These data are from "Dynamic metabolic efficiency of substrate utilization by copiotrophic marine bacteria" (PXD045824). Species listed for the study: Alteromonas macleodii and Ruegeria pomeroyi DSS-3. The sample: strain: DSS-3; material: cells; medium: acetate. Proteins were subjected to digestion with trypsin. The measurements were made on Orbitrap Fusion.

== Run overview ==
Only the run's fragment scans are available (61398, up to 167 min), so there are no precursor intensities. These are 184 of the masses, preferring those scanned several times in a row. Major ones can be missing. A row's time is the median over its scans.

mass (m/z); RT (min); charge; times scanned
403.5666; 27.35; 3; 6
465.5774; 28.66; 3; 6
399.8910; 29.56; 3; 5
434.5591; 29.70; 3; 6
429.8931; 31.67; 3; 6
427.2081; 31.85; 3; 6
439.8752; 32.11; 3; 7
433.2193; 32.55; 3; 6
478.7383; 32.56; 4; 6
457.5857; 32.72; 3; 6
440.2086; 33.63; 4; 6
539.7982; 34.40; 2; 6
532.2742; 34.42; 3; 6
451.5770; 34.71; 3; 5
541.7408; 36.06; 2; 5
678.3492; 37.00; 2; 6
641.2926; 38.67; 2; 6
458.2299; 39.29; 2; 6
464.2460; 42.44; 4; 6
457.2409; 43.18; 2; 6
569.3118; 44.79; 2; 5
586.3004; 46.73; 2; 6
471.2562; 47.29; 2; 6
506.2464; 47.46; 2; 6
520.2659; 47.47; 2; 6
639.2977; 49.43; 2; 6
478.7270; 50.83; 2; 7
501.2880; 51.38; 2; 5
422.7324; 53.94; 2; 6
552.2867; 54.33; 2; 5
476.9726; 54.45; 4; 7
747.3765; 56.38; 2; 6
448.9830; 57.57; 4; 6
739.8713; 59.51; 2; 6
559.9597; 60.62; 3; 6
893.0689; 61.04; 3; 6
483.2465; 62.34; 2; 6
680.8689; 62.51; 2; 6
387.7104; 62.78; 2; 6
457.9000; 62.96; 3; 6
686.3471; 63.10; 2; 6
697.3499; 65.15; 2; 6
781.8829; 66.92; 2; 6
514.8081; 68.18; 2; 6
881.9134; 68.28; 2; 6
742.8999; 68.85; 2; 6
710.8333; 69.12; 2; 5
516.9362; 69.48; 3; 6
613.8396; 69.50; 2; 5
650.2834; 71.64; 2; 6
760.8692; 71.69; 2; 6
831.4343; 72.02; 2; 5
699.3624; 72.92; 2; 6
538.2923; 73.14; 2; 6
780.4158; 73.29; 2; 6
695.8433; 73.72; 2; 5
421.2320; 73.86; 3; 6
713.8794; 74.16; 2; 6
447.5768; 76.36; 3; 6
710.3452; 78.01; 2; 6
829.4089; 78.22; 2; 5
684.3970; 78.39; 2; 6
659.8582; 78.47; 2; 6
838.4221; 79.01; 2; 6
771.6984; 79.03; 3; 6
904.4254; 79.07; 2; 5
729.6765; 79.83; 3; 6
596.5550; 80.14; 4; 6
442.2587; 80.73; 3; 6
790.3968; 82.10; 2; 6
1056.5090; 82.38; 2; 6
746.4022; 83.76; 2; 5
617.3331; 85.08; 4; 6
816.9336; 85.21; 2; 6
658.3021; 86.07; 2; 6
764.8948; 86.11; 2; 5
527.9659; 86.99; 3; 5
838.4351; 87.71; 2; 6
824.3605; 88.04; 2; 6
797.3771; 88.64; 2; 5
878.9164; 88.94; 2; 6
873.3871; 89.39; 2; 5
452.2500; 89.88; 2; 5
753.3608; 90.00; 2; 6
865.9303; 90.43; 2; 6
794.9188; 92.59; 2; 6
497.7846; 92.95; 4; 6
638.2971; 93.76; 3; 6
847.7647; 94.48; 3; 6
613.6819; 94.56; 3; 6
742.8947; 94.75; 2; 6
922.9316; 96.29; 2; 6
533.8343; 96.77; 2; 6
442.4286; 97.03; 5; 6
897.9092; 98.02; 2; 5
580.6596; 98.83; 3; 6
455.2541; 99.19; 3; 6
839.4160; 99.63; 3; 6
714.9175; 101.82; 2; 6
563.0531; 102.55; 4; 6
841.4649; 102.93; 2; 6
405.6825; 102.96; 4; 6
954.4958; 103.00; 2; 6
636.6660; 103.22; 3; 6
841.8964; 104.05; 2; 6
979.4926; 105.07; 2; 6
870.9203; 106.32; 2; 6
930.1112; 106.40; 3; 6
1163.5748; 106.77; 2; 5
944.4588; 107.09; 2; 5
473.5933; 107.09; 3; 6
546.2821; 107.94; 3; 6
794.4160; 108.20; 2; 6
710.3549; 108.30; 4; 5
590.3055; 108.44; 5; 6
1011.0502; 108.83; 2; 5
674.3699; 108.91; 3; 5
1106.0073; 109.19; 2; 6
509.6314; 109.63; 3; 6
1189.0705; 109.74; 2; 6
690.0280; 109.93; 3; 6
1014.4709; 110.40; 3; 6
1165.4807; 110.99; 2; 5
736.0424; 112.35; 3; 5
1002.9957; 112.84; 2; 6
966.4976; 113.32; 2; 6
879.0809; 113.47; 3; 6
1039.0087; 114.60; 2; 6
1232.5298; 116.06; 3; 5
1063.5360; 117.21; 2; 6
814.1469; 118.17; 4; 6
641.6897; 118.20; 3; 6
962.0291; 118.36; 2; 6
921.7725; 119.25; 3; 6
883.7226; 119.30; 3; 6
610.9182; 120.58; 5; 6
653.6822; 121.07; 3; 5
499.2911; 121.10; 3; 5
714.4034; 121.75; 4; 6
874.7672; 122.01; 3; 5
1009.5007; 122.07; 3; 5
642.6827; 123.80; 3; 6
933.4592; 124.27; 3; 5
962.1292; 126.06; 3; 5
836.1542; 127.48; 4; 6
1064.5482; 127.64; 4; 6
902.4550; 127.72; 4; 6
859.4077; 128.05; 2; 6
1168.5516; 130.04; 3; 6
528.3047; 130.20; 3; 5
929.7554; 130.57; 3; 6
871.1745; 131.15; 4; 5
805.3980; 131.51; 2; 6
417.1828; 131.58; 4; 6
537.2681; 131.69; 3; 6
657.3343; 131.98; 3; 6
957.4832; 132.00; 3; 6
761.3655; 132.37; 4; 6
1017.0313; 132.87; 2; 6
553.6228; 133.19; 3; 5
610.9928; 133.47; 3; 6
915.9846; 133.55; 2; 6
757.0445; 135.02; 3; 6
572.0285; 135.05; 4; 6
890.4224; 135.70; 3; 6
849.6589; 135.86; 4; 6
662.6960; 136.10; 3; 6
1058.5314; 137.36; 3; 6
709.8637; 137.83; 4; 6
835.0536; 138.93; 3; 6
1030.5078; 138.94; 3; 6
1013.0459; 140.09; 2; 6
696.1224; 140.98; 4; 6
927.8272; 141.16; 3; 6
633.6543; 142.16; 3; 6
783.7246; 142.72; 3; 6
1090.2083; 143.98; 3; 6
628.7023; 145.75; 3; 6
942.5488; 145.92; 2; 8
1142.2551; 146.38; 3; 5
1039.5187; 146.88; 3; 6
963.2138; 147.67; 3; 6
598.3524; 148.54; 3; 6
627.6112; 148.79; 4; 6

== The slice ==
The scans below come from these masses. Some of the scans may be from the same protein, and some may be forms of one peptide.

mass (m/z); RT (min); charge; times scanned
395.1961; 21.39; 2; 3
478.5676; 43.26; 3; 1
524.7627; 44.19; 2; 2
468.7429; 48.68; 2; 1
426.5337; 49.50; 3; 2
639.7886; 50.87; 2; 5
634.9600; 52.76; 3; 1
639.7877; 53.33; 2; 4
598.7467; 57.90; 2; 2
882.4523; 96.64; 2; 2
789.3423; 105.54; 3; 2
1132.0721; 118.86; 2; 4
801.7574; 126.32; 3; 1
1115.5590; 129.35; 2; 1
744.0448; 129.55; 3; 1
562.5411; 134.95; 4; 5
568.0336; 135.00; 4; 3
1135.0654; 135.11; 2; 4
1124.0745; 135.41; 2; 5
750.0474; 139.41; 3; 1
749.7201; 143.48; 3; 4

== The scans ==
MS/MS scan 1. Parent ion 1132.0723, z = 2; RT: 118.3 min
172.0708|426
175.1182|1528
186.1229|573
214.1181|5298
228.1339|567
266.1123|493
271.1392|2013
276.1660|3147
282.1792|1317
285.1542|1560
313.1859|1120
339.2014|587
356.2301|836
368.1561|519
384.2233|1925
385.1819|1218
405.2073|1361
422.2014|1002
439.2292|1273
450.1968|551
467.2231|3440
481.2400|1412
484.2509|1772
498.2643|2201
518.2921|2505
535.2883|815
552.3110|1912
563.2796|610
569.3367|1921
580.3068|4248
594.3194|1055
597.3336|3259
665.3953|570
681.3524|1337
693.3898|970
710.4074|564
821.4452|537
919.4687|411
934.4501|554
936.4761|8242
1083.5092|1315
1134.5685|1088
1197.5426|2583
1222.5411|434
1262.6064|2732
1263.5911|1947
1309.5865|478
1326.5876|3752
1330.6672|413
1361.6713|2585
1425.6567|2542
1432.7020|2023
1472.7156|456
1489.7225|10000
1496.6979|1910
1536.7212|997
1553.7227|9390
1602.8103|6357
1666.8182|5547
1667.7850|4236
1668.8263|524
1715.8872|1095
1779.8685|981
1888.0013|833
Matched peaks: {"175.1182": "y(1) +R", "276.1660": "y(2) +T", "405.2073": "y(3) +E", "518.2921": "y(4) +L", "681.3524": "y(5) +Y", "936.4761": "y(8) +PGT", "1083.5092": "y(9) +M(+15.99)", "1197.5426": "y(10) +N", "1326.5876": "y(11) +E", "1425.6567": "y(12) +V", "1496.6979": "y(13) +A", "1553.7227": "y(14) +G", "1666.8182": "y(15) +I", "1779.8685": "y(16) +I", "214.1181": "b(2) +VN", "313.1859": "b(3) +V", "484.2509": "b(5) +GN", "597.3336": "b(6) +I", "710.4074": "b(7) +I", "1361.6713": "y(12)-64", "1432.7020": "y(13)-64", "1489.7225": "y(14)-64", "1602.8103": "y(15)-64", "1715.8872": "y(16)-64", "467.2231": "b(5)-17", "580.3068": "b(6)-17", "693.3898": "b(7)-17", "821.4452": "b(9)-17", "186.1229": "a(2)", "569.3367": "a(6)", "172.0708": "int GN", "228.1339": "int NI", "271.1392": "int NVG", "285.1542": "int GNI", "384.2233": "int VGNI", "385.1819": "int NVGN"}
Assignment: VNVGNIIGAVENM(+15.99)PGTYLETR
Reliability: high

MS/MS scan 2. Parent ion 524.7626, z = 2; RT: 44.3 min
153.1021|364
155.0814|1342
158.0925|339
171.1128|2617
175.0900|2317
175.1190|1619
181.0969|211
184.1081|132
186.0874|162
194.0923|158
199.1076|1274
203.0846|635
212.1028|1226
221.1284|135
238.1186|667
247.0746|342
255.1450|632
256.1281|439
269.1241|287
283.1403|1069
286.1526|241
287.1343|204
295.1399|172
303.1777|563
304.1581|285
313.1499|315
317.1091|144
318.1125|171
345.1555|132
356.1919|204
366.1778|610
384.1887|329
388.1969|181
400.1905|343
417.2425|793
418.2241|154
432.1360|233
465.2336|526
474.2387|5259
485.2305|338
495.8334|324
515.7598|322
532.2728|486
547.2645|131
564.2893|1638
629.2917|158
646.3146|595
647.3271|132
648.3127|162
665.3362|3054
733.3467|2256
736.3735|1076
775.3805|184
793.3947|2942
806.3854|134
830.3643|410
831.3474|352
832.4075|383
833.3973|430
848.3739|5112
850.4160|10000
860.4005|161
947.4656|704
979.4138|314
Matched peaks: {"175.1190": "y(1) +R", "303.1777": "y(3) +GA", "564.2893": "y(5) +FN", "665.3362": "y(6) +T", "736.3735": "y(7) +A", "793.3947": "y(8) +G", "850.4160": "y(9) +G", "947.4656": "y(10) +P", "474.2387": "y(10)^2+", "199.1076": "b(2) +TP", "256.1281": "b(3) +G", "313.1499": "b(4) +G", "384.1887": "b(5) +A", "485.2305": "b(6) +T", "158.0925": "y(1)-17", "286.1526": "y(3)-17", "400.1905": "y(4)-17", "547.2645": "y(5)-17", "647.3271": "y(6)-18", "648.3127": "y(6)-17", "775.3805": "y(8)-18", "388.1969": "y(8)-18^2+", "832.4075": "y(9)-18", "833.3973": "y(9)-17", "465.2336": "y(10)-18^2+", "181.0969": "b(2)-18", "238.1186": "b(3)-18", "295.1399": "b(4)-18", "366.1778": "b(5)-18", "171.1128": "a(2)", "356.1919": "a(5)", "515.7598": "precursor-18^2+", "155.0814": "int PG", "186.0874": "int GGA", "212.1028": "int PGG", "283.1403": "int PGGA", "287.1343": "int GGAT"}
Assignment: TPGGATFNGAR
Reliability: high

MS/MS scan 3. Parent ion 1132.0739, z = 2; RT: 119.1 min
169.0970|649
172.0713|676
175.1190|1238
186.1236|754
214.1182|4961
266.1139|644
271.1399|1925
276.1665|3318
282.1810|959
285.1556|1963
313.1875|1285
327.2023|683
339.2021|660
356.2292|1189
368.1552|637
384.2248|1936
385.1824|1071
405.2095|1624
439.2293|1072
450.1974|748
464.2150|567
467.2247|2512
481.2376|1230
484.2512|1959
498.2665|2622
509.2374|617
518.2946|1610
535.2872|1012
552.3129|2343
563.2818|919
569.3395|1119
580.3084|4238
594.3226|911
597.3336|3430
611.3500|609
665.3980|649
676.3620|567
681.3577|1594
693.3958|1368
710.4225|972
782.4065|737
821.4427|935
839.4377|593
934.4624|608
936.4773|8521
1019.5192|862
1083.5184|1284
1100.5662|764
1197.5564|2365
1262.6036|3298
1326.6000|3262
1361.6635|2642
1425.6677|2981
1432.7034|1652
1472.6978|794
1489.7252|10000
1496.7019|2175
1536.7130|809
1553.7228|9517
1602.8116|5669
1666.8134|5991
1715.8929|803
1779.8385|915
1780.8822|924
The same precursor as scan 1. Shared peaks include scan 1's y(8), y(9), y(10), y(11), y(12), y(13), y(14) and y(15).
Matched peaks: {"175.1190": "y(1) +R", "276.1665": "y(2) +T", "405.2095": "y(3) +E", "518.2946": "y(4) +L", "681.3577": "y(5) +Y", "782.4065": "y(6) +T", "936.4773": "y(8) +PG", "1083.5184": "y(9) +M(+15.99)", "1197.5564": "y(10) +N", "1326.6000": "y(11) +E", "1425.6677": "y(12) +V", "1496.7019": "y(13) +A", "1553.7228": "y(14) +G", "1666.8134": "y(15) +I", "214.1182": "b(2) +VN", "313.1875": "b(3) +V", "484.2512": "b(5) +GN", "597.3336": "b(6) +I", "710.4225": "b(7) +I", "1019.5192": "y(9)-64", "1262.6036": "y(11)-64", "1361.6635": "y(12)-64", "1432.7034": "y(13)-64", "1489.7252": "y(14)-64", "1536.7130": "y(14)-17", "1602.8116": "y(15)-64", "1715.8929": "y(16)-64", "467.2247": "b(5)-17", "580.3084": "b(6)-17", "693.3958": "b(7)-17", "186.1236": "a(2)", "569.3395": "a(6)", "172.0713": "int GN", "271.1399": "int NVG", "285.1556": "int GNI", "384.2248": "int VGNI", "385.1824": "int NVGN"}
Assignment: VNVGNIIGAVENM(+15.99)PGTYLETR
Reliability: high

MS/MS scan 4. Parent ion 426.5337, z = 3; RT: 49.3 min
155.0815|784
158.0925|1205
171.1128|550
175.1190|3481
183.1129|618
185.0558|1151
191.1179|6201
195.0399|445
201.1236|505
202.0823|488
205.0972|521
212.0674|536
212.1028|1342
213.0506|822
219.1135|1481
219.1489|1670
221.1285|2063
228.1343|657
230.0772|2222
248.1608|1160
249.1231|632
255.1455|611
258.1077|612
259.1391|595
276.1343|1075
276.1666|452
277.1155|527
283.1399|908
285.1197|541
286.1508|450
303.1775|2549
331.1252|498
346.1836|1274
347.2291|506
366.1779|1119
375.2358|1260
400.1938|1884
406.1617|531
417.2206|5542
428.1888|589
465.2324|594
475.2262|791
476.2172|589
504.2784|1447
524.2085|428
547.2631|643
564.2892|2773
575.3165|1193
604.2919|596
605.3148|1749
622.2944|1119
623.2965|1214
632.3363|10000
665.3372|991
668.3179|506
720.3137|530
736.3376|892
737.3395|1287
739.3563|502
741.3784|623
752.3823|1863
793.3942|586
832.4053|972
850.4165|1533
Compared with scan 2, this peptide measures about 229.07 Da heavier. Recurring here: that scan's y(1), y(3), y(5), y(6), y(8) and y(9).
Matched peaks: {"175.1190": "y(1) +R", "303.1775": "y(3) +GA", "417.2206": "y(4) +N", "564.2892": "y(5) +F", "665.3372": "y(6) +T", "793.3942": "y(8) +GA", "850.4165": "y(9) +G", "230.0772": "b(2) +DN", "331.1252": "b(3) +T", "158.0925": "y(1)-17", "286.1508": "y(3)-17", "400.1938": "y(4)-17", "547.2631": "y(5)-17", "832.4053": "y(9)-18", "465.2324": "y(10)-18^2+", "212.0674": "b(2)-18", "213.0506": "b(2)-17", "524.2085": "b(6)-18", "202.0823": "a(2)", "212.1028": "int PGG", "283.1399": "int PGGA"}
Assignment: DNTPGGATFNGAR
Reliability: high

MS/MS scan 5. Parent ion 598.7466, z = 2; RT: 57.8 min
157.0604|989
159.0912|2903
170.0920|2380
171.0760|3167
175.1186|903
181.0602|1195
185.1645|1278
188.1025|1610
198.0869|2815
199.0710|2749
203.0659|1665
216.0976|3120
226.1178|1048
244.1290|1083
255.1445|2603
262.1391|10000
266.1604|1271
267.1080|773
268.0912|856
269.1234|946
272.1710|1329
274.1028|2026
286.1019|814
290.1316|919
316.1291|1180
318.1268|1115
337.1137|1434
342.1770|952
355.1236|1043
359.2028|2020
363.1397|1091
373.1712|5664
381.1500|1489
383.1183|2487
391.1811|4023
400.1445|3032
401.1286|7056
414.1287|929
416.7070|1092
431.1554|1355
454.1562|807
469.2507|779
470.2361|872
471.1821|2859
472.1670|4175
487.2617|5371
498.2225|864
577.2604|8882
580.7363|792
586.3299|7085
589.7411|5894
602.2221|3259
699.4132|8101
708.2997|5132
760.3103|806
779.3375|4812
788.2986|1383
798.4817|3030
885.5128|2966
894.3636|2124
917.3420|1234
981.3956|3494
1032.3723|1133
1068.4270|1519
Matched peaks: {"262.1391": "y(2) +DK", "391.1811": "y(3) +E", "577.2604": "y(4) +W", "708.2997": "y(5) +M", "779.3375": "y(6) +A", "894.3636": "y(7) +D", "981.3956": "y(8) +S", "1068.4270": "y(9) +S", "216.0976": "b(2) +QS", "244.1290": "y(2)-18", "373.1712": "y(3)-18", "198.0869": "b(2)-18", "199.0710": "b(2)-17", "286.1019": "b(3)-17", "400.1445": "b(4)-18", "401.1286": "b(4)-17", "471.1821": "b(5)-18", "472.1670": "b(5)-17", "602.2221": "b(6)-18", "788.2986": "b(7)-18", "917.3420": "b(8)-18", "1032.3723": "b(9)-18", "188.1025": "a(2)", "589.7411": "precursor-18^2+", "203.0659": "int SD", "274.1028": "int SDA", "290.1316": "int MW-28", "316.1291": "int WE", "318.1268": "int MW", "431.1554": "int WED", "159.0912": "W immonium"}
Assignment: QSSDAMWEDK
Reliability: high

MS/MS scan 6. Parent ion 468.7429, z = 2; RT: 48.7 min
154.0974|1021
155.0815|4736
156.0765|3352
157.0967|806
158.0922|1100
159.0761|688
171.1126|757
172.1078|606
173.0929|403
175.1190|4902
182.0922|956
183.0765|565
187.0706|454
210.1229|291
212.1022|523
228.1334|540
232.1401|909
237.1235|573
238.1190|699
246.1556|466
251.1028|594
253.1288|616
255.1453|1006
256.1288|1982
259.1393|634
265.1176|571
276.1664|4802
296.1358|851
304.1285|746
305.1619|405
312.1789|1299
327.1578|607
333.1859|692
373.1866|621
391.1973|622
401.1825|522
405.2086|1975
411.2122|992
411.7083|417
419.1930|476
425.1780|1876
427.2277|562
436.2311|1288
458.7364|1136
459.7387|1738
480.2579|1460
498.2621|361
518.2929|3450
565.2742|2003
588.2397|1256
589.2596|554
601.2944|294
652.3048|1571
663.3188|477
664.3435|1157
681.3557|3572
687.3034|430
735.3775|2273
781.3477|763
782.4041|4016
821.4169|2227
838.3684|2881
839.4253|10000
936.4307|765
Compared with scan 1, this peptide measures about 1326.66 Da lighter. The peaks in common include scan 1's y(1), y(2), y(3), y(4) and y(5).
Matched peaks: {"175.1190": "y(1) +R", "276.1664": "y(2) +T", "405.2086": "y(3) +E", "518.2929": "y(4) +L", "681.3557": "y(5) +Y", "782.4041": "y(6) +T", "839.4253": "y(7) +G", "155.0815": "b(2) +PG", "256.1288": "b(3) +T", "419.1930": "b(4) +Y", "158.0922": "y(1)-17", "259.1393": "y(2)-17", "821.4169": "y(7)-18", "411.2122": "y(7)-18^2+", "238.1190": "b(3)-18", "401.1825": "b(4)-18", "228.1334": "a(3)", "391.1973": "a(4)", "459.7387": "precursor-18^2+", "159.0761": "int GT", "237.1235": "int TY-28", "265.1176": "int TY"}
Assignment: PGTYLETR
Reliability: high

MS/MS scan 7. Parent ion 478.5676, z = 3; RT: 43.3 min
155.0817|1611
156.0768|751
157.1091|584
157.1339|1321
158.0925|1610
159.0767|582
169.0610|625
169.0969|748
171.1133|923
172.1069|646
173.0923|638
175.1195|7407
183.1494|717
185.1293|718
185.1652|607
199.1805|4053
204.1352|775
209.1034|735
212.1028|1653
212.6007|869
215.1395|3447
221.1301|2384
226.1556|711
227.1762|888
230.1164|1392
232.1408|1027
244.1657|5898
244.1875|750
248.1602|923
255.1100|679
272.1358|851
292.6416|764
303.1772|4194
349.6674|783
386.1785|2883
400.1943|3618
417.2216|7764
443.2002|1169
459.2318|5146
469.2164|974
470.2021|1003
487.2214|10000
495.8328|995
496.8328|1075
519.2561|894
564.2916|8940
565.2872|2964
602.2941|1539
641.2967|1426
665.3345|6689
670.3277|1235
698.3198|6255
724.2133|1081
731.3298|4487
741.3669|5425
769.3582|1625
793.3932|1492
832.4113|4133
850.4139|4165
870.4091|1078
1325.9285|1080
Relative to scan 4, the neutral mass is about 156.10 Da heavier. The peaks in common include that scan's y(1), y(3), y(4), y(5), y(6), y(8) and y(9). Moved by the same mass: that scan's b(2) to 386.1785 (b(3) here), b(3) to 487.2214 (b(4) here).
Matched peaks: {"175.1195": "y(1) +R", "303.1772": "y(3) +GA", "417.2216": "y(4) +N", "564.2916": "y(5) +F", "665.3345": "y(6) +T", "793.3932": "y(8) +GA", "850.4139": "y(9) +G", "272.1358": "b(2) +RD", "386.1785": "b(3) +N", "487.2214": "b(4) +T", "292.6416": "b(5)^2+ +P", "641.2967": "b(6) +G", "698.3198": "b(7) +G", "349.6674": "b(7)^2+", "769.3582": "b(8) +A", "870.4091": "b(9) +T", "157.1091": "y(1)-18", "158.0925": "y(1)-17", "400.1943": "y(4)-17", "832.4113": "y(9)-18", "255.1100": "b(2)-17", "469.2164": "b(4)-18", "470.2021": "b(4)-17", "459.2318": "a(4)", "670.3277": "a(7)", "741.3669": "a(8)", "155.0817": "int PG", "173.0923": "int AT", "212.1028": "int PGG"}
Assignment: RDNTPGGATFNGAR
Reliability: high

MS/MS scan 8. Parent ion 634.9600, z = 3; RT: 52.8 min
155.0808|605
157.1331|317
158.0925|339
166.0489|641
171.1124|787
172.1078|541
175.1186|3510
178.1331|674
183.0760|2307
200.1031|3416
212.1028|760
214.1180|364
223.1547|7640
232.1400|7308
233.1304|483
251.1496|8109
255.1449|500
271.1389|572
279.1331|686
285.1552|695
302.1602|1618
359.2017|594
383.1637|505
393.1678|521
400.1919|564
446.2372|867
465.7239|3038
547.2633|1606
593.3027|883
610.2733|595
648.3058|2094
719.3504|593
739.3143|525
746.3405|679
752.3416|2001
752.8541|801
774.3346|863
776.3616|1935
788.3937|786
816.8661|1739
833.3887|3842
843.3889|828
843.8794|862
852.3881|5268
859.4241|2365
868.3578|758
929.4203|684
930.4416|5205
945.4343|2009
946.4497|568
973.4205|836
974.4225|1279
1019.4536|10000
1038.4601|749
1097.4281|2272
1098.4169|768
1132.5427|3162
Matched peaks: {"175.1186": "y(1) +R", "400.1919": "y(4) +N(-17.03)GA", "547.2633": "y(5) +F", "648.3058": "y(6) +T", "719.3504": "y(7) +A", "776.3616": "y(8) +G", "833.3887": "y(9) +G", "930.4416": "y(10) +P", "465.7239": "y(10)^2+", "816.8661": "y(16)^2+", "852.3881": "y(17)^2+ +A", "200.1031": "b(2) +AQ", "271.1389": "b(3) +A", "973.4205": "b(9)", "752.3416": "b(15)^2+", "158.0925": "y(1)-17", "843.3889": "y(17)-18^2+", "843.8794": "y(17)-17^2+", "183.0760": "b(2)-17", "172.1078": "a(2)", "945.4343": "a(9)", "212.1028": "int PGG"}
Assignment: AQAESRDNTPGGATFN(-17.03)GAR
Reliability: medium

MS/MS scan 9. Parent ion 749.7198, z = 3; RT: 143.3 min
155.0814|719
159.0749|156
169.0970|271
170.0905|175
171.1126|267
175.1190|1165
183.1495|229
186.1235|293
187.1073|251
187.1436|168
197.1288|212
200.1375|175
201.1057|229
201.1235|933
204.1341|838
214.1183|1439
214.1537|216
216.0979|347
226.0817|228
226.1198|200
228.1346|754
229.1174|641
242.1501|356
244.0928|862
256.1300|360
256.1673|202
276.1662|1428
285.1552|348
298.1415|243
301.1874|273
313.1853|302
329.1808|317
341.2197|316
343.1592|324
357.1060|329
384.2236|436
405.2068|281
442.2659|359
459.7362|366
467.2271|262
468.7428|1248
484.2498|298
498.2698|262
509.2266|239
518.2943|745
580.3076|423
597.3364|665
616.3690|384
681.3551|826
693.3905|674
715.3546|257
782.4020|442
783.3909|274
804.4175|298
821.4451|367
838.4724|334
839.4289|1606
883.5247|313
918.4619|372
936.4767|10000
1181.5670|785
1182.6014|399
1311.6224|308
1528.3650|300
Against scan 1, the neutral mass is about 15.99 Da lighter. The peaks in common include that scan's b(5), b(6), y(1), y(2), y(3), y(4), y(5) and y(8). Shifted by that mass: that scan's y(10) to 1181.5670.
Matched peaks: {"175.1190": "y(1) +R", "276.1662": "y(2) +T", "405.2068": "y(3) +E", "518.2943": "y(4) +L", "681.3551": "y(5) +Y", "782.4020": "y(6) +T", "839.4289": "y(7) +G", "936.4767": "y(8) +P", "468.7428": "y(8)^2+", "1181.5670": "y(10) +NM", "214.1183": "b(2) +VN", "313.1853": "b(3) +V", "484.2498": "b(5) +GN", "597.3364": "b(6) +I", "838.4724": "b(9) +IGA", "918.4619": "y(8)-18", "459.7362": "y(8)-18^2+", "467.2271": "b(5)-17", "580.3076": "b(6)-17", "693.3905": "b(7)-17", "821.4451": "b(9)-17", "186.1235": "a(2)", "155.0814": "int PG", "159.0749": "int GT", "171.1126": "int IG", "200.1375": "int NI-28", "201.1235": "int VE-28", "216.0979": "int EN-28", "226.0817": "int EN-18", "228.1346": "int NI", "229.1174": "int VE", "242.1501": "int IGA", "244.0928": "int EN", "256.1300": "int PGT", "285.1552": "int GNI", "341.2197": "int NII", "343.1592": "int VEN", "384.2236": "int VGNI"}
Assignment: VNVGNIIGAVENMPGTYLETR
Reliability: high

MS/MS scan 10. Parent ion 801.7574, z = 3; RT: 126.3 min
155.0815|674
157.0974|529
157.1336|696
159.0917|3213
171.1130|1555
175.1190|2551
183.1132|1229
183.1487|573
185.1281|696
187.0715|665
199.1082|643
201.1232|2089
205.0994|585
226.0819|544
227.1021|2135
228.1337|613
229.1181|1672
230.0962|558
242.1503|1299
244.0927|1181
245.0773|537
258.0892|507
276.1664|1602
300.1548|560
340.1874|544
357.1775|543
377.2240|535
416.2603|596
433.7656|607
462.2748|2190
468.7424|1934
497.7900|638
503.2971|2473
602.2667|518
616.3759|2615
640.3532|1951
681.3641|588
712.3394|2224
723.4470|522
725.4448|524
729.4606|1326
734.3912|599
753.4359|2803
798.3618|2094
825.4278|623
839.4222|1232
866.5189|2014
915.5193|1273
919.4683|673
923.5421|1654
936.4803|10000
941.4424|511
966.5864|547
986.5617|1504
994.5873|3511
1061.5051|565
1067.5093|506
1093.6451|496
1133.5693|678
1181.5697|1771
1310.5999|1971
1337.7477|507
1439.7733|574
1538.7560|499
Compared with scan 9, the neutral mass is about 156.11 Da heavier. The peaks in common include that scan's y(1), y(2), y(5), y(7), y(8), y(8)^2+ and y(10). Shifted by that mass: scan 9's b(5) to 640.3532 (b(6) here), b(6) to 753.4359 (b(7) here), b(9) to 994.5873 (b(10) here).
Matched peaks: {"175.1190": "y(1) +R", "276.1664": "y(2) +T", "681.3641": "y(5) +YLE", "839.4222": "y(7) +GT", "936.4803": "y(8) +P", "468.7424": "y(8)^2+", "1067.5093": "y(9) +M", "1181.5697": "y(10) +N", "1310.5999": "y(11) +E", "640.3532": "b(6)", "753.4359": "b(7) +I", "377.2240": "b(7)^2+", "866.5189": "b(8) +I", "433.7656": "b(8)^2+", "923.5421": "b(9) +G", "462.2748": "b(9)^2+", "994.5873": "b(10) +A", "497.7900": "b(10)^2+", "1093.6451": "b(11) +V", "734.3912": "b(14)^2+ +ENM", "725.4448": "a(7)", "966.5864": "a(10)", "155.0815": "int PG", "157.0974": "int VG", "171.1130": "int IG", "201.1232": "int VE-28", "226.0819": "int EN-18", "228.1337": "int NI", "229.1181": "int VE", "242.1503": "int IGA", "244.0927": "int EN", "300.1548": "int AVE", "357.1775": "int GAVE"}
Assignment: RVNVGNIIGAVENMPGTYLETR
Reliability: fairly high

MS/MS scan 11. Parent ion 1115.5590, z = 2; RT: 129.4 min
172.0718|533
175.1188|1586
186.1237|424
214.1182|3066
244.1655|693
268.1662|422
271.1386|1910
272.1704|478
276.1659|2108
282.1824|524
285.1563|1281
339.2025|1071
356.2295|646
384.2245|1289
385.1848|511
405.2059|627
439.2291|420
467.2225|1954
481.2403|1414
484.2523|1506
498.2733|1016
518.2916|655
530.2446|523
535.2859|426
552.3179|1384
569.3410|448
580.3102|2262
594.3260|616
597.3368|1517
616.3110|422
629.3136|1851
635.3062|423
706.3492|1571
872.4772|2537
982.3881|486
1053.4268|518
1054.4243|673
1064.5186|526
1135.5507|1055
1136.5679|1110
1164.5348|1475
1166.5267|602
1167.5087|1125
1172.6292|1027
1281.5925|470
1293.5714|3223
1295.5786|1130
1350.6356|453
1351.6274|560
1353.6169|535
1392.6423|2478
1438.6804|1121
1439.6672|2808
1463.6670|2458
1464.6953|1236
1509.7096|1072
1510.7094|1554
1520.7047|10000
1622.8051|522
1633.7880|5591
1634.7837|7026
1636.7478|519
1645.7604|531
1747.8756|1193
Relative to scan 9, this peptide measures about 17.03 Da lighter. Recurring here: scan 9's b(2), b(5), b(6), y(1), y(2), y(3) and y(4). Moved by the same mass: that scan's y(10) to 1164.5348.
Matched peaks: {"175.1188": "y(1) +R", "276.1659": "y(2) +T", "405.2059": "y(3) +E", "518.2916": "y(4) +L", "1164.5348": "y(10)", "1293.5714": "y(11) +E", "1392.6423": "y(12) +V", "1463.6670": "y(13) +A", "1520.7047": "y(14) +G", "1633.7880": "y(15) +I", "214.1182": "b(2) +VN", "484.2523": "b(5) +VGN", "597.3368": "b(6) +I", "467.2225": "b(5)-17", "580.3102": "b(6)-17", "186.1237": "a(2)", "569.3410": "a(6)", "172.0718": "int GN", "271.1386": "int NVG", "285.1563": "int GNI", "384.2245": "int VGNI", "385.1848": "int NVGN", "1634.7837": "y(15) 13C"}
Assignment: VNVGNIIGAVEN(-17.03)MPGTYLETR
Reliability: medium

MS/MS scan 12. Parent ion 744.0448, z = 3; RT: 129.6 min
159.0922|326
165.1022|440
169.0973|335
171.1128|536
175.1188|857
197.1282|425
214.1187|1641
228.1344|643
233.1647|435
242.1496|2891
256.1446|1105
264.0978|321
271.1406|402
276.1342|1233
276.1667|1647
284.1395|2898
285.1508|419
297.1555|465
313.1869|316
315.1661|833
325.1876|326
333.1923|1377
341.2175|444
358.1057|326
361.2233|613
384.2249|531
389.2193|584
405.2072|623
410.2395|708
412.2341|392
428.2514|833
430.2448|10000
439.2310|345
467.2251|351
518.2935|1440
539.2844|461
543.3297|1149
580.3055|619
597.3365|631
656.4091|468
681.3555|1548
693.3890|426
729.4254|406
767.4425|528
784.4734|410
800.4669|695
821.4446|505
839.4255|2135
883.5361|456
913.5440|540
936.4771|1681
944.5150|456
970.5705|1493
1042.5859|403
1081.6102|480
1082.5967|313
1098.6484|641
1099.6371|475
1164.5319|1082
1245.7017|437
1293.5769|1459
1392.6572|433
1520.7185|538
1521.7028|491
Relative to scan 9, the neutral mass is about 17.03 Da lighter. Shared peaks include scan 9's b(6), y(1), y(2), y(3), y(4), y(5), y(7) and y(8). Moved by the same mass: scan 9's y(10) to 1164.5319.
Matched peaks: {"175.1188": "y(1) +R", "276.1667": "y(2) +T", "405.2072": "y(3) +E", "518.2935": "y(4) +L", "681.3555": "y(5) +Y", "839.4255": "y(7) +GT", "936.4771": "y(8) +P", "1164.5319": "y(10) +N(-17.03)M", "1293.5769": "y(11) +E", "1392.6572": "y(12) +V", "214.1187": "b(2) +VN", "313.1869": "b(3) +V", "597.3365": "b(6) +GNI", "767.4425": "b(8) +IG", "467.2251": "b(5)-17", "580.3055": "b(6)-17", "693.3890": "b(7)-17", "821.4446": "b(9)-17", "228.1344": "int GAV", "242.1496": "int IGA", "271.1406": "int NVG", "341.2175": "int NII", "358.1057": "int EN(-17.03)M", "384.2249": "int VGNI"}
Assignment: VNVGNIIGAVEN(-17.03)MPGTYLETR
Reliability: medium

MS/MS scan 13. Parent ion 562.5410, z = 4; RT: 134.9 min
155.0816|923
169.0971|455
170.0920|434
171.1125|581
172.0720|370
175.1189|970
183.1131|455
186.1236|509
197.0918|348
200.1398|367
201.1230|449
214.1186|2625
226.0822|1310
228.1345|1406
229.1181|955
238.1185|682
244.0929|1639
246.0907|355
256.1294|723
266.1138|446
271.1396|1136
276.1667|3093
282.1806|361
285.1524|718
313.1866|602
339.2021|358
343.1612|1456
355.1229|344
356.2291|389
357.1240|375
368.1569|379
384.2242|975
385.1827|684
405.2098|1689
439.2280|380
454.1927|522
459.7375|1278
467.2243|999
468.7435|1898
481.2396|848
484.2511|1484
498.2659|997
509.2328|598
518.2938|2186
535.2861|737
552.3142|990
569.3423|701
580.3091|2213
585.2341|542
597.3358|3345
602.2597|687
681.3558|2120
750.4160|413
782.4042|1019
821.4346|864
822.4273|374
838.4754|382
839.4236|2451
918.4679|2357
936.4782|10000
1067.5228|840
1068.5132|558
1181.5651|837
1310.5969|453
The same neutral mass as scan 9, in a different charge state, but 8 min earlier. The peaks in common include scan 9's y(3), y(4), y(5), y(6), y(7), y(8), y(8)^2+ and y(10).
Matched peaks: {"175.1189": "y(1) +R", "276.1667": "y(2) +T", "405.2098": "y(3) +E", "518.2938": "y(4) +L", "681.3558": "y(5) +Y", "782.4042": "y(6) +T", "839.4236": "y(7) +G", "936.4782": "y(8) +P", "468.7435": "y(8)^2+", "1067.5228": "y(9) +M", "1181.5651": "y(10) +N", "1310.5969": "y(11) +E", "214.1186": "b(2) +VN", "313.1866": "b(3) +V", "484.2511": "b(5) +GN", "597.3358": "b(6) +I", "838.4754": "b(9) +IGA", "918.4679": "y(8)-18", "459.7375": "y(8)-18^2+", "197.0918": "b(2)-17", "467.2243": "b(5)-17", "580.3091": "b(6)-17", "750.4160": "b(8)-17", "186.1236": "a(2)", "569.3423": "a(6)", "155.0816": "int PG", "171.1125": "int IG", "172.0720": "int GN", "200.1398": "int NI-28", "201.1230": "int VE-28", "226.0822": "int EN-18", "228.1345": "int NI", "229.1181": "int VE", "238.1185": "int PGT-18", "244.0929": "int EN", "246.0907": "int NM", "256.1294": "int PGT", "271.1396": "int NVG", "343.1612": "int VEN", "384.2242": "int VGNI", "385.1827": "int NVGN"}
Assignment: VNVGNIIGAVENMPGTYLETR
Reliability: high

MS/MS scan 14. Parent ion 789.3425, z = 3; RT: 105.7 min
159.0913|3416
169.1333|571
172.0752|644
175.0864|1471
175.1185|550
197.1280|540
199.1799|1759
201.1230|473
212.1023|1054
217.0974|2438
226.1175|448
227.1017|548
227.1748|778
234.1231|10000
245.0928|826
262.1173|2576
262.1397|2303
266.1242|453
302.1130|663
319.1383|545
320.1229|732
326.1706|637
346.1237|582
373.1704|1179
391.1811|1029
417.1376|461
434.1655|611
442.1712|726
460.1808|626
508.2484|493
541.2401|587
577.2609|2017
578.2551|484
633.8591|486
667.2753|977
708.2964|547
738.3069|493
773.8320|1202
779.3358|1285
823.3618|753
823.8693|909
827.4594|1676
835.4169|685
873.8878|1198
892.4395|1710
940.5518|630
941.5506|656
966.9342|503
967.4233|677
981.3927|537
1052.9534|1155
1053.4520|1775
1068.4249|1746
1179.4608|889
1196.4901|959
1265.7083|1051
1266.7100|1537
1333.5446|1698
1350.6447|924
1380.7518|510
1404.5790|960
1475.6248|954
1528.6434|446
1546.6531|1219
Relative to scan 5, this peptide measures about 1169.53 Da heavier. Recurring here: that scan's y(2), y(3), y(4), y(5), y(6), y(8) and y(9).
Matched peaks: {"262.1397": "y(2) +DK", "391.1811": "y(3) +E", "577.2609": "y(4) +W", "708.2964": "y(5) +M", "779.3358": "y(6) +A", "981.3927": "y(8) +SD", "1068.4249": "y(9) +S", "1196.4901": "y(10) +Q", "1333.5446": "y(11) +H", "667.2753": "y(11)^2+", "1404.5790": "y(12) +A", "1475.6248": "y(13) +A", "738.3069": "y(13)^2+", "1546.6531": "y(14) +A", "773.8320": "y(14)^2+", "823.3618": "y(15)^2+ +V", "873.8878": "y(16)^2+ +T", "966.9342": "y(17)^2+ +W", "262.1173": "b(2) +NF", "319.1383": "b(3) +G", "434.1655": "b(4) +D", "1052.9534": "b(19)^2+", "373.1704": "y(3)-18", "1179.4608": "y(10)-17", "1528.6434": "y(14)-18", "245.0928": "b(2)-17", "302.1130": "b(3)-17", "417.1376": "b(4)-17", "234.1231": "a(2)", "201.1230": "int TV", "266.1242": "int HQ", "320.1229": "int FGD", "460.1808": "int GDWT", "159.0913": "W immonium", "823.8693": "y(15)^2+ 13C", "1053.4520": "b(19)^2+ 13C"}
Assignment: NFGDWTVAAAHQSSDAMWEDK
Reliability: high

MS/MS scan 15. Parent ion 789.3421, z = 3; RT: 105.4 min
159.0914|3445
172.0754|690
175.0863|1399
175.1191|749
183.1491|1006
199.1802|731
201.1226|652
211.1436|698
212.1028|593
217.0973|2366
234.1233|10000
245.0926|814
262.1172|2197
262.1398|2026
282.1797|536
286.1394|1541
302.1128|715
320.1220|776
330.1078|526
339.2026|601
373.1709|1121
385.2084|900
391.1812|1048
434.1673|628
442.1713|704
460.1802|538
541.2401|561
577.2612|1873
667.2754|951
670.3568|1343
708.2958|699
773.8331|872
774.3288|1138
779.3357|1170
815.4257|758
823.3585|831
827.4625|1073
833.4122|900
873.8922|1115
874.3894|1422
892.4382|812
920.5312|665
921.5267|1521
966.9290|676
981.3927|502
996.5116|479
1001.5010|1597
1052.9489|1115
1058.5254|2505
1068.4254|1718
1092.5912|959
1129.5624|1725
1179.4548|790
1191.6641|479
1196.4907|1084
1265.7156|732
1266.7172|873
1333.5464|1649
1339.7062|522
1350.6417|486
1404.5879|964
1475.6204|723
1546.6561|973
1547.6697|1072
The same precursor as scan 14 and at about the same time. Shared peaks include scan 14's y(11)^2+, y(12), y(13), y(14), y(14)^2+, y(15)^2+, y(16)^2+ and y(17)^2+.
Matched peaks: {"262.1398": "y(2) +DK", "391.1812": "y(3) +E", "577.2612": "y(4) +W", "708.2958": "y(5) +M", "779.3357": "y(6) +A", "981.3927": "y(8) +SD", "1068.4254": "y(9) +S", "1196.4907": "y(10) +Q", "1333.5464": "y(11) +H", "667.2754": "y(11)^2+", "1404.5879": "y(12) +A", "1475.6204": "y(13) +A", "1546.6561": "y(14) +A", "773.8331": "y(14)^2+", "823.3585": "y(15)^2+ +V", "873.8922": "y(16)^2+ +T", "966.9290": "y(17)^2+ +W", "262.1172": "b(2) +NF", "434.1673": "b(4) +GD", "1052.9489": "b(19)^2+", "373.1709": "y(3)-18", "1179.4548": "y(10)-17", "245.0926": "b(2)-17", "302.1128": "b(3)-17", "234.1233": "a(2)", "201.1226": "int TV", "320.1220": "int FGD", "460.1802": "int GDWT", "159.0914": "W immonium", "774.3288": "y(14)^2+ 13C", "874.3894": "y(16)^2+ 13C", "1547.6697": "y(14) 13C"}
Assignment: NFGDWTVAAAHQSSDAMWEDK
Reliability: high

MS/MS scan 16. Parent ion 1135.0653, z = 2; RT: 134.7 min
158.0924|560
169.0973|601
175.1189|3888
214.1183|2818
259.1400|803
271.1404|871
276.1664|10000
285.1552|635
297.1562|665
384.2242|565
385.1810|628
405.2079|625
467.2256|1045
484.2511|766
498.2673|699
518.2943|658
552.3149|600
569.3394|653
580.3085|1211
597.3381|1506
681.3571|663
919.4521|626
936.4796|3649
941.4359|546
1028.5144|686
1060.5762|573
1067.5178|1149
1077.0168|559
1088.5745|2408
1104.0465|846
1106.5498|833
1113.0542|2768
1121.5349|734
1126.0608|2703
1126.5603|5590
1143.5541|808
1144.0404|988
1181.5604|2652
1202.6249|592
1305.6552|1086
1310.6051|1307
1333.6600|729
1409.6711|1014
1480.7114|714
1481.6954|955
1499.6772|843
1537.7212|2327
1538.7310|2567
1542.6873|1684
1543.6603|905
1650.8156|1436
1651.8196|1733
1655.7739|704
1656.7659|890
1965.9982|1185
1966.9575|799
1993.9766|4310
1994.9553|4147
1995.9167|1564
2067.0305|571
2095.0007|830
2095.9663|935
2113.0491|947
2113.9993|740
Matched peaks: -
Assignment: unidentified

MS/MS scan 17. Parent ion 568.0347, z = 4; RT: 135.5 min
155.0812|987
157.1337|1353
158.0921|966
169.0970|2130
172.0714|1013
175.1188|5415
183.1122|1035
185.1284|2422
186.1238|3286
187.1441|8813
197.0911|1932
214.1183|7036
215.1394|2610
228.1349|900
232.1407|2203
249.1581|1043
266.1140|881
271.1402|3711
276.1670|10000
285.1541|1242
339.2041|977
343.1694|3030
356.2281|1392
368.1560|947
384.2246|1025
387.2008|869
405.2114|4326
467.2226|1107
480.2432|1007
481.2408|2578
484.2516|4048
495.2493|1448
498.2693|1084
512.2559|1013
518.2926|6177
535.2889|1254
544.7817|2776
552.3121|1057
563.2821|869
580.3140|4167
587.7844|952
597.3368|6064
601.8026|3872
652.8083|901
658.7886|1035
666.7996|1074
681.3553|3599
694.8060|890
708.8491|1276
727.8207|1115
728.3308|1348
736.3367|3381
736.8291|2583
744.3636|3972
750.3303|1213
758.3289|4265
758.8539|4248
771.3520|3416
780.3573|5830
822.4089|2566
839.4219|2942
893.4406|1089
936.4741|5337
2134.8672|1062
Relative to scan 9, the neutral mass is about 21.97 Da heavier. Shared peaks include that scan's b(6), y(1), y(2), y(3), y(4), y(5), y(7) and y(8).
Matched peaks: {"175.1188": "y(1) +R", "276.1670": "y(2) +T", "405.2114": "y(3) +E", "518.2926": "y(4) +L", "681.3553": "y(5) +Y", "839.4219": "y(7) +GT", "936.4741": "y(8) +P", "666.7996": "y(11)^2+ +E(+21.98)NM", "780.3573": "y(14)^2+ +GAV", "893.4406": "y(16)^2+ +II", "214.1183": "b(2) +VN", "484.2516": "b(5) +VGN", "597.3368": "b(6) +I", "158.0921": "y(1)-17", "387.2008": "y(3)-18", "822.4089": "y(7)-17", "771.3520": "y(14)-18^2+", "197.0911": "b(2)-17", "467.2226": "b(5)-17", "580.3140": "b(6)-17", "186.1238": "a(2)", "155.0812": "int PG", "172.0714": "int GN", "228.1349": "int NI", "271.1402": "int NVG", "285.1541": "int GNI", "384.2246": "int VGNI"}
Assignment: VNVGNIIGAVENMPGTYLETR plus a sodium ion in place of a proton (+21.982 Da), site not determined
Reliability: fairly high

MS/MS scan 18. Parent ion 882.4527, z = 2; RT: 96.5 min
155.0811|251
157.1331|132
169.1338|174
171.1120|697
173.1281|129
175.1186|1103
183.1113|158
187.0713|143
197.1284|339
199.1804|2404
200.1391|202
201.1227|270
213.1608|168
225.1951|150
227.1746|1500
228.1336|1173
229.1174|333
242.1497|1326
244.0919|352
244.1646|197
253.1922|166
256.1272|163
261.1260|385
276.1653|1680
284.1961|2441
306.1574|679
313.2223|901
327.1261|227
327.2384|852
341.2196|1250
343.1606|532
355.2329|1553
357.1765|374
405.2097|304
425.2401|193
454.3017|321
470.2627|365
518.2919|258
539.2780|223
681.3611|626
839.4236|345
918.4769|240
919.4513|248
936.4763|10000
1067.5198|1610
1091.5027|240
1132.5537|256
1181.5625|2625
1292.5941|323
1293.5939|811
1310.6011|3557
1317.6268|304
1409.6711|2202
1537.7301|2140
Compared with scan 13, this peptide measures about 483.24 Da lighter. The peaks in common include scan 13's y(3), y(4), y(5), y(7), y(8), y(9), y(10) and y(11). Moved by the same mass: scan 13's b(9) to 355.2329 (b(4) here).
Matched peaks: {"175.1186": "y(1) +R", "276.1653": "y(2) +T", "405.2097": "y(3) +E", "518.2919": "y(4) +L", "681.3611": "y(5) +Y", "839.4236": "y(7) +GT", "936.4763": "y(8) +P", "1067.5198": "y(9) +M", "1181.5625": "y(10) +N", "1310.6011": "y(11) +E", "1409.6711": "y(12) +V", "1537.7301": "y(14) +GA", "227.1746": "b(2) +II", "284.1961": "b(3) +G", "355.2329": "b(4) +A", "454.3017": "b(5) +V", "919.4513": "y(8)-17", "1292.5941": "y(11)-18", "199.1804": "a(2)", "327.2384": "a(4)", "155.0811": "int PG", "171.1120": "int IG", "201.1227": "int VE-28", "228.1336": "int GAV", "229.1174": "int VE", "242.1497": "int IGA", "244.0919": "int EN", "256.1272": "int PGT", "341.2196": "int IGAV", "343.1606": "int VEN", "357.1765": "int GAVE"}
Assignment: IIGAVENMPGTYLETR
Reliability: high

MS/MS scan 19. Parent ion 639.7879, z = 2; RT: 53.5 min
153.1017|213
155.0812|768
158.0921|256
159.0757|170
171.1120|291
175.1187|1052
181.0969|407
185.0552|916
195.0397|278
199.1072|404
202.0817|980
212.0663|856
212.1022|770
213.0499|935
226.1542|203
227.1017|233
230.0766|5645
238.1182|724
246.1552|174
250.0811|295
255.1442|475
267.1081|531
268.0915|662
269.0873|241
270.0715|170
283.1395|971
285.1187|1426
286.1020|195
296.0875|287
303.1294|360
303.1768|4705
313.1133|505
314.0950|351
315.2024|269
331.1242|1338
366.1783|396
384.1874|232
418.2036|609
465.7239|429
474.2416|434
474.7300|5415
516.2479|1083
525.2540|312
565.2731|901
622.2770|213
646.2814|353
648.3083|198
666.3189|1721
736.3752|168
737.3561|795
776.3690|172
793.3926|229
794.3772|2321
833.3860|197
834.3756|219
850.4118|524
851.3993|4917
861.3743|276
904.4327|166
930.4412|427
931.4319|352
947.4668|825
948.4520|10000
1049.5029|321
Relative to scan 4, this peptide measures about 0.98 Da heavier. Shared peaks include that scan's b(2), b(3), y(1) and y(3). Shifted by that mass: that scan's y(4) to 418.2036, y(5) to 565.2731, y(6) to 666.3189, y(8) to 794.3772, y(9) to 851.3993.
Matched peaks: {"175.1187": "y(1) +R", "246.1552": "y(2) +A", "303.1768": "y(3) +G", "418.2036": "y(4) +N(+0.98)", "565.2731": "y(5) +F", "666.3189": "y(6) +T", "737.3561": "y(7) +A", "794.3772": "y(8) +G", "851.3993": "y(9) +G", "948.4520": "y(10) +P", "474.7300": "y(10)^2+", "1049.5029": "y(11) +T", "525.2540": "y(11)^2+", "230.0766": "b(2) +DN", "331.1242": "b(3) +T", "861.3743": "b(9)", "158.0921": "y(1)-17", "648.3083": "y(6)-18", "776.3690": "y(8)-18", "833.3860": "y(9)-18", "834.3756": "y(9)-17", "930.4412": "y(10)-18", "931.4319": "y(10)-17", "465.7239": "y(10)-18^2+", "516.2479": "y(11)-18^2+", "212.0663": "b(2)-18", "213.0499": "b(2)-17", "313.1133": "b(3)-18", "314.0950": "b(3)-17", "202.0817": "a(2)", "303.1294": "a(3)", "155.0812": "int PG", "171.1120": "int TP-28", "181.0969": "int TP-18", "199.1072": "int TP", "212.1022": "int PGG", "283.1395": "int PGGA", "384.1874": "int PGGAT"}
Assignment: DNTPGGATFN(+0.98)GAR
Reliability: high

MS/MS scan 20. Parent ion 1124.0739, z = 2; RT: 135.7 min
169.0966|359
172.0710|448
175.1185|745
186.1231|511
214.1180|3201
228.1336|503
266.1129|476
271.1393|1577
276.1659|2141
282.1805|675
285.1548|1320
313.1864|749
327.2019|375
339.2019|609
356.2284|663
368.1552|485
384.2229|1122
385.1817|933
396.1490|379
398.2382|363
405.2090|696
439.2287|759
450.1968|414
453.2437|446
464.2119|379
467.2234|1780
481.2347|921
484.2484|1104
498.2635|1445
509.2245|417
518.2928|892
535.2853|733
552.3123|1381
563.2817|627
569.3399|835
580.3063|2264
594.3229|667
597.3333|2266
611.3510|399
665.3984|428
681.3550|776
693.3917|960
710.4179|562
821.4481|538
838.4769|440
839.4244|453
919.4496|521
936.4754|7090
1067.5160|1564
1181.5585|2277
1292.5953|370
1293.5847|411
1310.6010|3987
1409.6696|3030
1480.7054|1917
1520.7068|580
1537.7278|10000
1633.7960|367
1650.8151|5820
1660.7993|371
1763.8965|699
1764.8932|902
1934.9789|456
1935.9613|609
The same neutral mass as scan 13, at another charge. Shared peaks include scan 13's y(3), y(4), y(5), y(7), y(8), y(9), y(10) and y(11).
Matched peaks: {"175.1185": "y(1) +R", "276.1659": "y(2) +T", "405.2090": "y(3) +E", "518.2928": "y(4) +L", "681.3550": "y(5) +Y", "839.4244": "y(7) +GT", "936.4754": "y(8) +P", "1067.5160": "y(9) +M", "1181.5585": "y(10) +N", "1310.6010": "y(11) +E", "1409.6696": "y(12) +V", "1480.7054": "y(13) +A", "1537.7278": "y(14) +G", "1650.8151": "y(15) +I", "1763.8965": "y(16) +I", "214.1180": "b(2) +VN", "313.1864": "b(3) +V", "484.2484": "b(5) +GN", "597.3333": "b(6) +I", "710.4179": "b(7) +I", "838.4769": "b(9) +GA", "919.4496": "y(8)-17", "1292.5953": "y(11)-18", "1293.5847": "y(11)-17", "1520.7068": "y(14)-17", "1633.7960": "y(15)-17", "467.2234": "b(5)-17", "580.3063": "b(6)-17", "693.3917": "b(7)-17", "821.4481": "b(9)-17", "186.1231": "a(2)", "569.3399": "a(6)", "172.0710": "int GN", "228.1336": "int NI", "271.1393": "int NVG", "285.1548": "int GNI", "384.2229": "int VGNI", "385.1817": "int NVGN", "398.2382": "int GNII", "1764.8932": "y(16) 13C"}
Assignment: VNVGNIIGAVENMPGTYLETR
Reliability: high

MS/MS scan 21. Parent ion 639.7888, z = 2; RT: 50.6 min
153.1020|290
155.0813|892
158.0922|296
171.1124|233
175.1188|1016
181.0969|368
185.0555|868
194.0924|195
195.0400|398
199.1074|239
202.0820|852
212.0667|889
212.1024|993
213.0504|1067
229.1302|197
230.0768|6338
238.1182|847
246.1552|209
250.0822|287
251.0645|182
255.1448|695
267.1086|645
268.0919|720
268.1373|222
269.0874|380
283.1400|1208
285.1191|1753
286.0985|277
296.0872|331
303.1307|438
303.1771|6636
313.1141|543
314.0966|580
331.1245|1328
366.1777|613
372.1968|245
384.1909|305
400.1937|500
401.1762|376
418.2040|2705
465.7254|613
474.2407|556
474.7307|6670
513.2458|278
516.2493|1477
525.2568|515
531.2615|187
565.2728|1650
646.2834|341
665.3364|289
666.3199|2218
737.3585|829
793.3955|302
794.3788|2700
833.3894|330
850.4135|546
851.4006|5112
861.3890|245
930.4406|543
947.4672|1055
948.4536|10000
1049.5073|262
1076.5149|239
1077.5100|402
Same precursor as scan 19, but 3 min earlier. Recurring here: scan 19's y(6), y(7), y(8), y(9), y(10), y(10)^2+, y(11) and y(11)^2+.
Matched peaks: {"175.1188": "y(1) +R", "246.1552": "y(2) +A", "303.1771": "y(3) +G", "418.2040": "y(4) +N(+0.98)", "565.2728": "y(5) +F", "666.3199": "y(6) +T", "737.3585": "y(7) +A", "794.3788": "y(8) +G", "851.4006": "y(9) +G", "948.4536": "y(10) +P", "474.7307": "y(10)^2+", "1049.5073": "y(11) +T", "525.2568": "y(11)^2+", "230.0768": "b(2) +DN", "331.1245": "b(3) +T", "158.0922": "y(1)-17", "229.1302": "y(2)-17", "400.1937": "y(4)-18", "401.1762": "y(4)-17", "833.3894": "y(9)-18", "930.4406": "y(10)-18", "465.7254": "y(10)-18^2+", "516.2493": "y(11)-18^2+", "212.0667": "b(2)-18", "213.0504": "b(2)-17", "313.1141": "b(3)-18", "314.0966": "b(3)-17", "202.0820": "a(2)", "303.1307": "a(3)", "155.0813": "int PG", "171.1124": "int TP-28", "181.0969": "int TP-18", "199.1074": "int TP", "212.1024": "int PGG", "283.1400": "int PGGA", "384.1909": "int PGGAT"}
Assignment: DNTPGGATFN(+0.98)GAR
Reliability: high

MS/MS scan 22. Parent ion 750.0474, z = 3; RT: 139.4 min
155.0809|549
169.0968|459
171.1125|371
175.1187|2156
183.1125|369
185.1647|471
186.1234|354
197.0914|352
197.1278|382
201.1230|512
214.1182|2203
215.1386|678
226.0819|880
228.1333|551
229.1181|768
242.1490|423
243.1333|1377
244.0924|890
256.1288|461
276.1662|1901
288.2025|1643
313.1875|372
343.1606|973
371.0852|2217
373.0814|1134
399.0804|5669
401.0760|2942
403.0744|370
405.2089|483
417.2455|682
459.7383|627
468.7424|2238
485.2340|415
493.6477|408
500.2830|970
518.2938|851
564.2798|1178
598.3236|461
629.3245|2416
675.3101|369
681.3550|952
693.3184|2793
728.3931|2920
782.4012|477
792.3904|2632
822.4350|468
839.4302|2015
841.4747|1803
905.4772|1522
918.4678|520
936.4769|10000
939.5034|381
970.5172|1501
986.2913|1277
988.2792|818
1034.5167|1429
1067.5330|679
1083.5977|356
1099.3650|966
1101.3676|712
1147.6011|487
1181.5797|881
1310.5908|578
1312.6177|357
Relative to scan 9, this peptide measures about 0.98 Da heavier. Recurring here: scan 9's y(2), y(3), y(4), y(5), y(6), y(7), y(8) and y(8)^2+. Shifted by that mass: scan 9's b(5) to 485.2340, b(6) to 598.3236.
Matched peaks: {"175.1187": "y(1) +R", "276.1662": "y(2) +T", "405.2089": "y(3) +E", "518.2938": "y(4) +L", "681.3550": "y(5) +Y", "782.4012": "y(6) +T", "839.4302": "y(7) +G", "936.4769": "y(8) +P", "468.7424": "y(8)^2+", "1310.5908": "y(11) +ENM", "214.1182": "b(2) +VN", "313.1875": "b(3) +V", "485.2340": "b(5) +GN(+0.98)", "598.3236": "b(6) +I", "500.2830": "y(4)-18", "918.4678": "y(8)-18", "459.7383": "y(8)-18^2+", "197.0914": "b(2)-17", "822.4350": "b(9)-17", "186.1234": "a(2)", "228.1333": "int GAV", "242.1490": "int IGA", "256.1288": "int PGT", "343.1606": "int VEN"}
Assignment: VNVGN(+0.98)IIGAVENMPGTYLETR
Reliability: high

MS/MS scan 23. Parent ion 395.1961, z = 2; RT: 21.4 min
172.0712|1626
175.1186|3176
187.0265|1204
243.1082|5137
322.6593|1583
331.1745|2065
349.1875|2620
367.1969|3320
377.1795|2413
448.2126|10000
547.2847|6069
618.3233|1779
Matched peaks: {"175.1186": "y(1) +R", "377.1795": "y(3) +SD", "448.2126": "y(4) +A", "547.2847": "y(5) +V", "618.3233": "y(6) +A", "172.0712": "b(2) +NG", "243.1082": "b(3) +A"}
Assignment: NGAVASDR
Reliability: high

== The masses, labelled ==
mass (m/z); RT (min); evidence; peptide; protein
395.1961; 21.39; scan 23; NGAVASDR; Outer membrane porin (Q5LMY2)
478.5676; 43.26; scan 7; RDNTPGGATFNGAR; Outer membrane porin (Q5LMY2)
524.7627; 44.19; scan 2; TPGGATFNGAR; Outer membrane porin (Q5LMY2)
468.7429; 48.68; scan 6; PGTYLETR; Outer membrane porin (Q5LMY2)
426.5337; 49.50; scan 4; DNTPGGATFNGAR; Outer membrane porin (Q5LMY2)
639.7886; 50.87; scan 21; DNTPGGATFN(+0.98)GAR; Outer membrane porin (Q5LMY2)
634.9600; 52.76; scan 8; AQAESRDNTPGGATFN(-17.03)GAR (uncertain); Outer membrane porin (Q5LMY2), if the peptide is right
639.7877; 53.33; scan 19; DNTPGGATFN(+0.98)GAR; Outer membrane porin (Q5LMY2)
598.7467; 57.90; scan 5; QSSDAMWEDK; Outer membrane porin (Q5LMY2)
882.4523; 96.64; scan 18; IIGAVENMPGTYLETR; Outer membrane porin (Q5LMY2)
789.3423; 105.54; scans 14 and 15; NFGDWTVAAAHQSSDAMWEDK; Outer membrane porin (Q5LMY2)
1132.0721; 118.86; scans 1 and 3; VNVGNIIGAVENM(+15.99)PGTYLETR; Outer membrane porin (Q5LMY2)
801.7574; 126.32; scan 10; RVNVGNIIGAVENMPGTYLETR; Outer membrane porin (Q5LMY2)
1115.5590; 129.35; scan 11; VNVGNIIGAVEN(-17.03)MPGTYLETR (uncertain); Outer membrane porin (Q5LMY2), if the peptide is right
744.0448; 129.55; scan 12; VNVGNIIGAVEN(-17.03)MPGTYLETR (uncertain); Outer membrane porin (Q5LMY2), if the peptide is right
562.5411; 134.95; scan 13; VNVGNIIGAVENMPGTYLETR; Outer membrane porin (Q5LMY2)
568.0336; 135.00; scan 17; VNVGNIIGAVENMPGTYLETR with a sodium ion in place of a proton (+21.982 Da) (unlocalised); Outer membrane porin (Q5LMY2)
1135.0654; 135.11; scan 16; unknown; -
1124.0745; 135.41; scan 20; VNVGNIIGAVENMPGTYLETR; Outer membrane porin (Q5LMY2)
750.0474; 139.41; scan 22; VNVGN(+0.98)IIGAVENMPGTYLETR; Outer membrane porin (Q5LMY2)
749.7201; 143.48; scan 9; VNVGNIIGAVENMPGTYLETR; Outer membrane porin (Q5LMY2)

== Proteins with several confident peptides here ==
- Scans 1, 2, 3, 4, 5, 6, 7, 9, 10, 13, 14, 15, 17, 18, 19, 20, 21, 22 and 23: 10 peptides of Outer membrane porin (SPO3430, Q5LMY2). These scans cover residues 88-101, 110-131, 188-195 and 203-223 of its 337 residues. Scans 8, 11 and 12 may belong here too.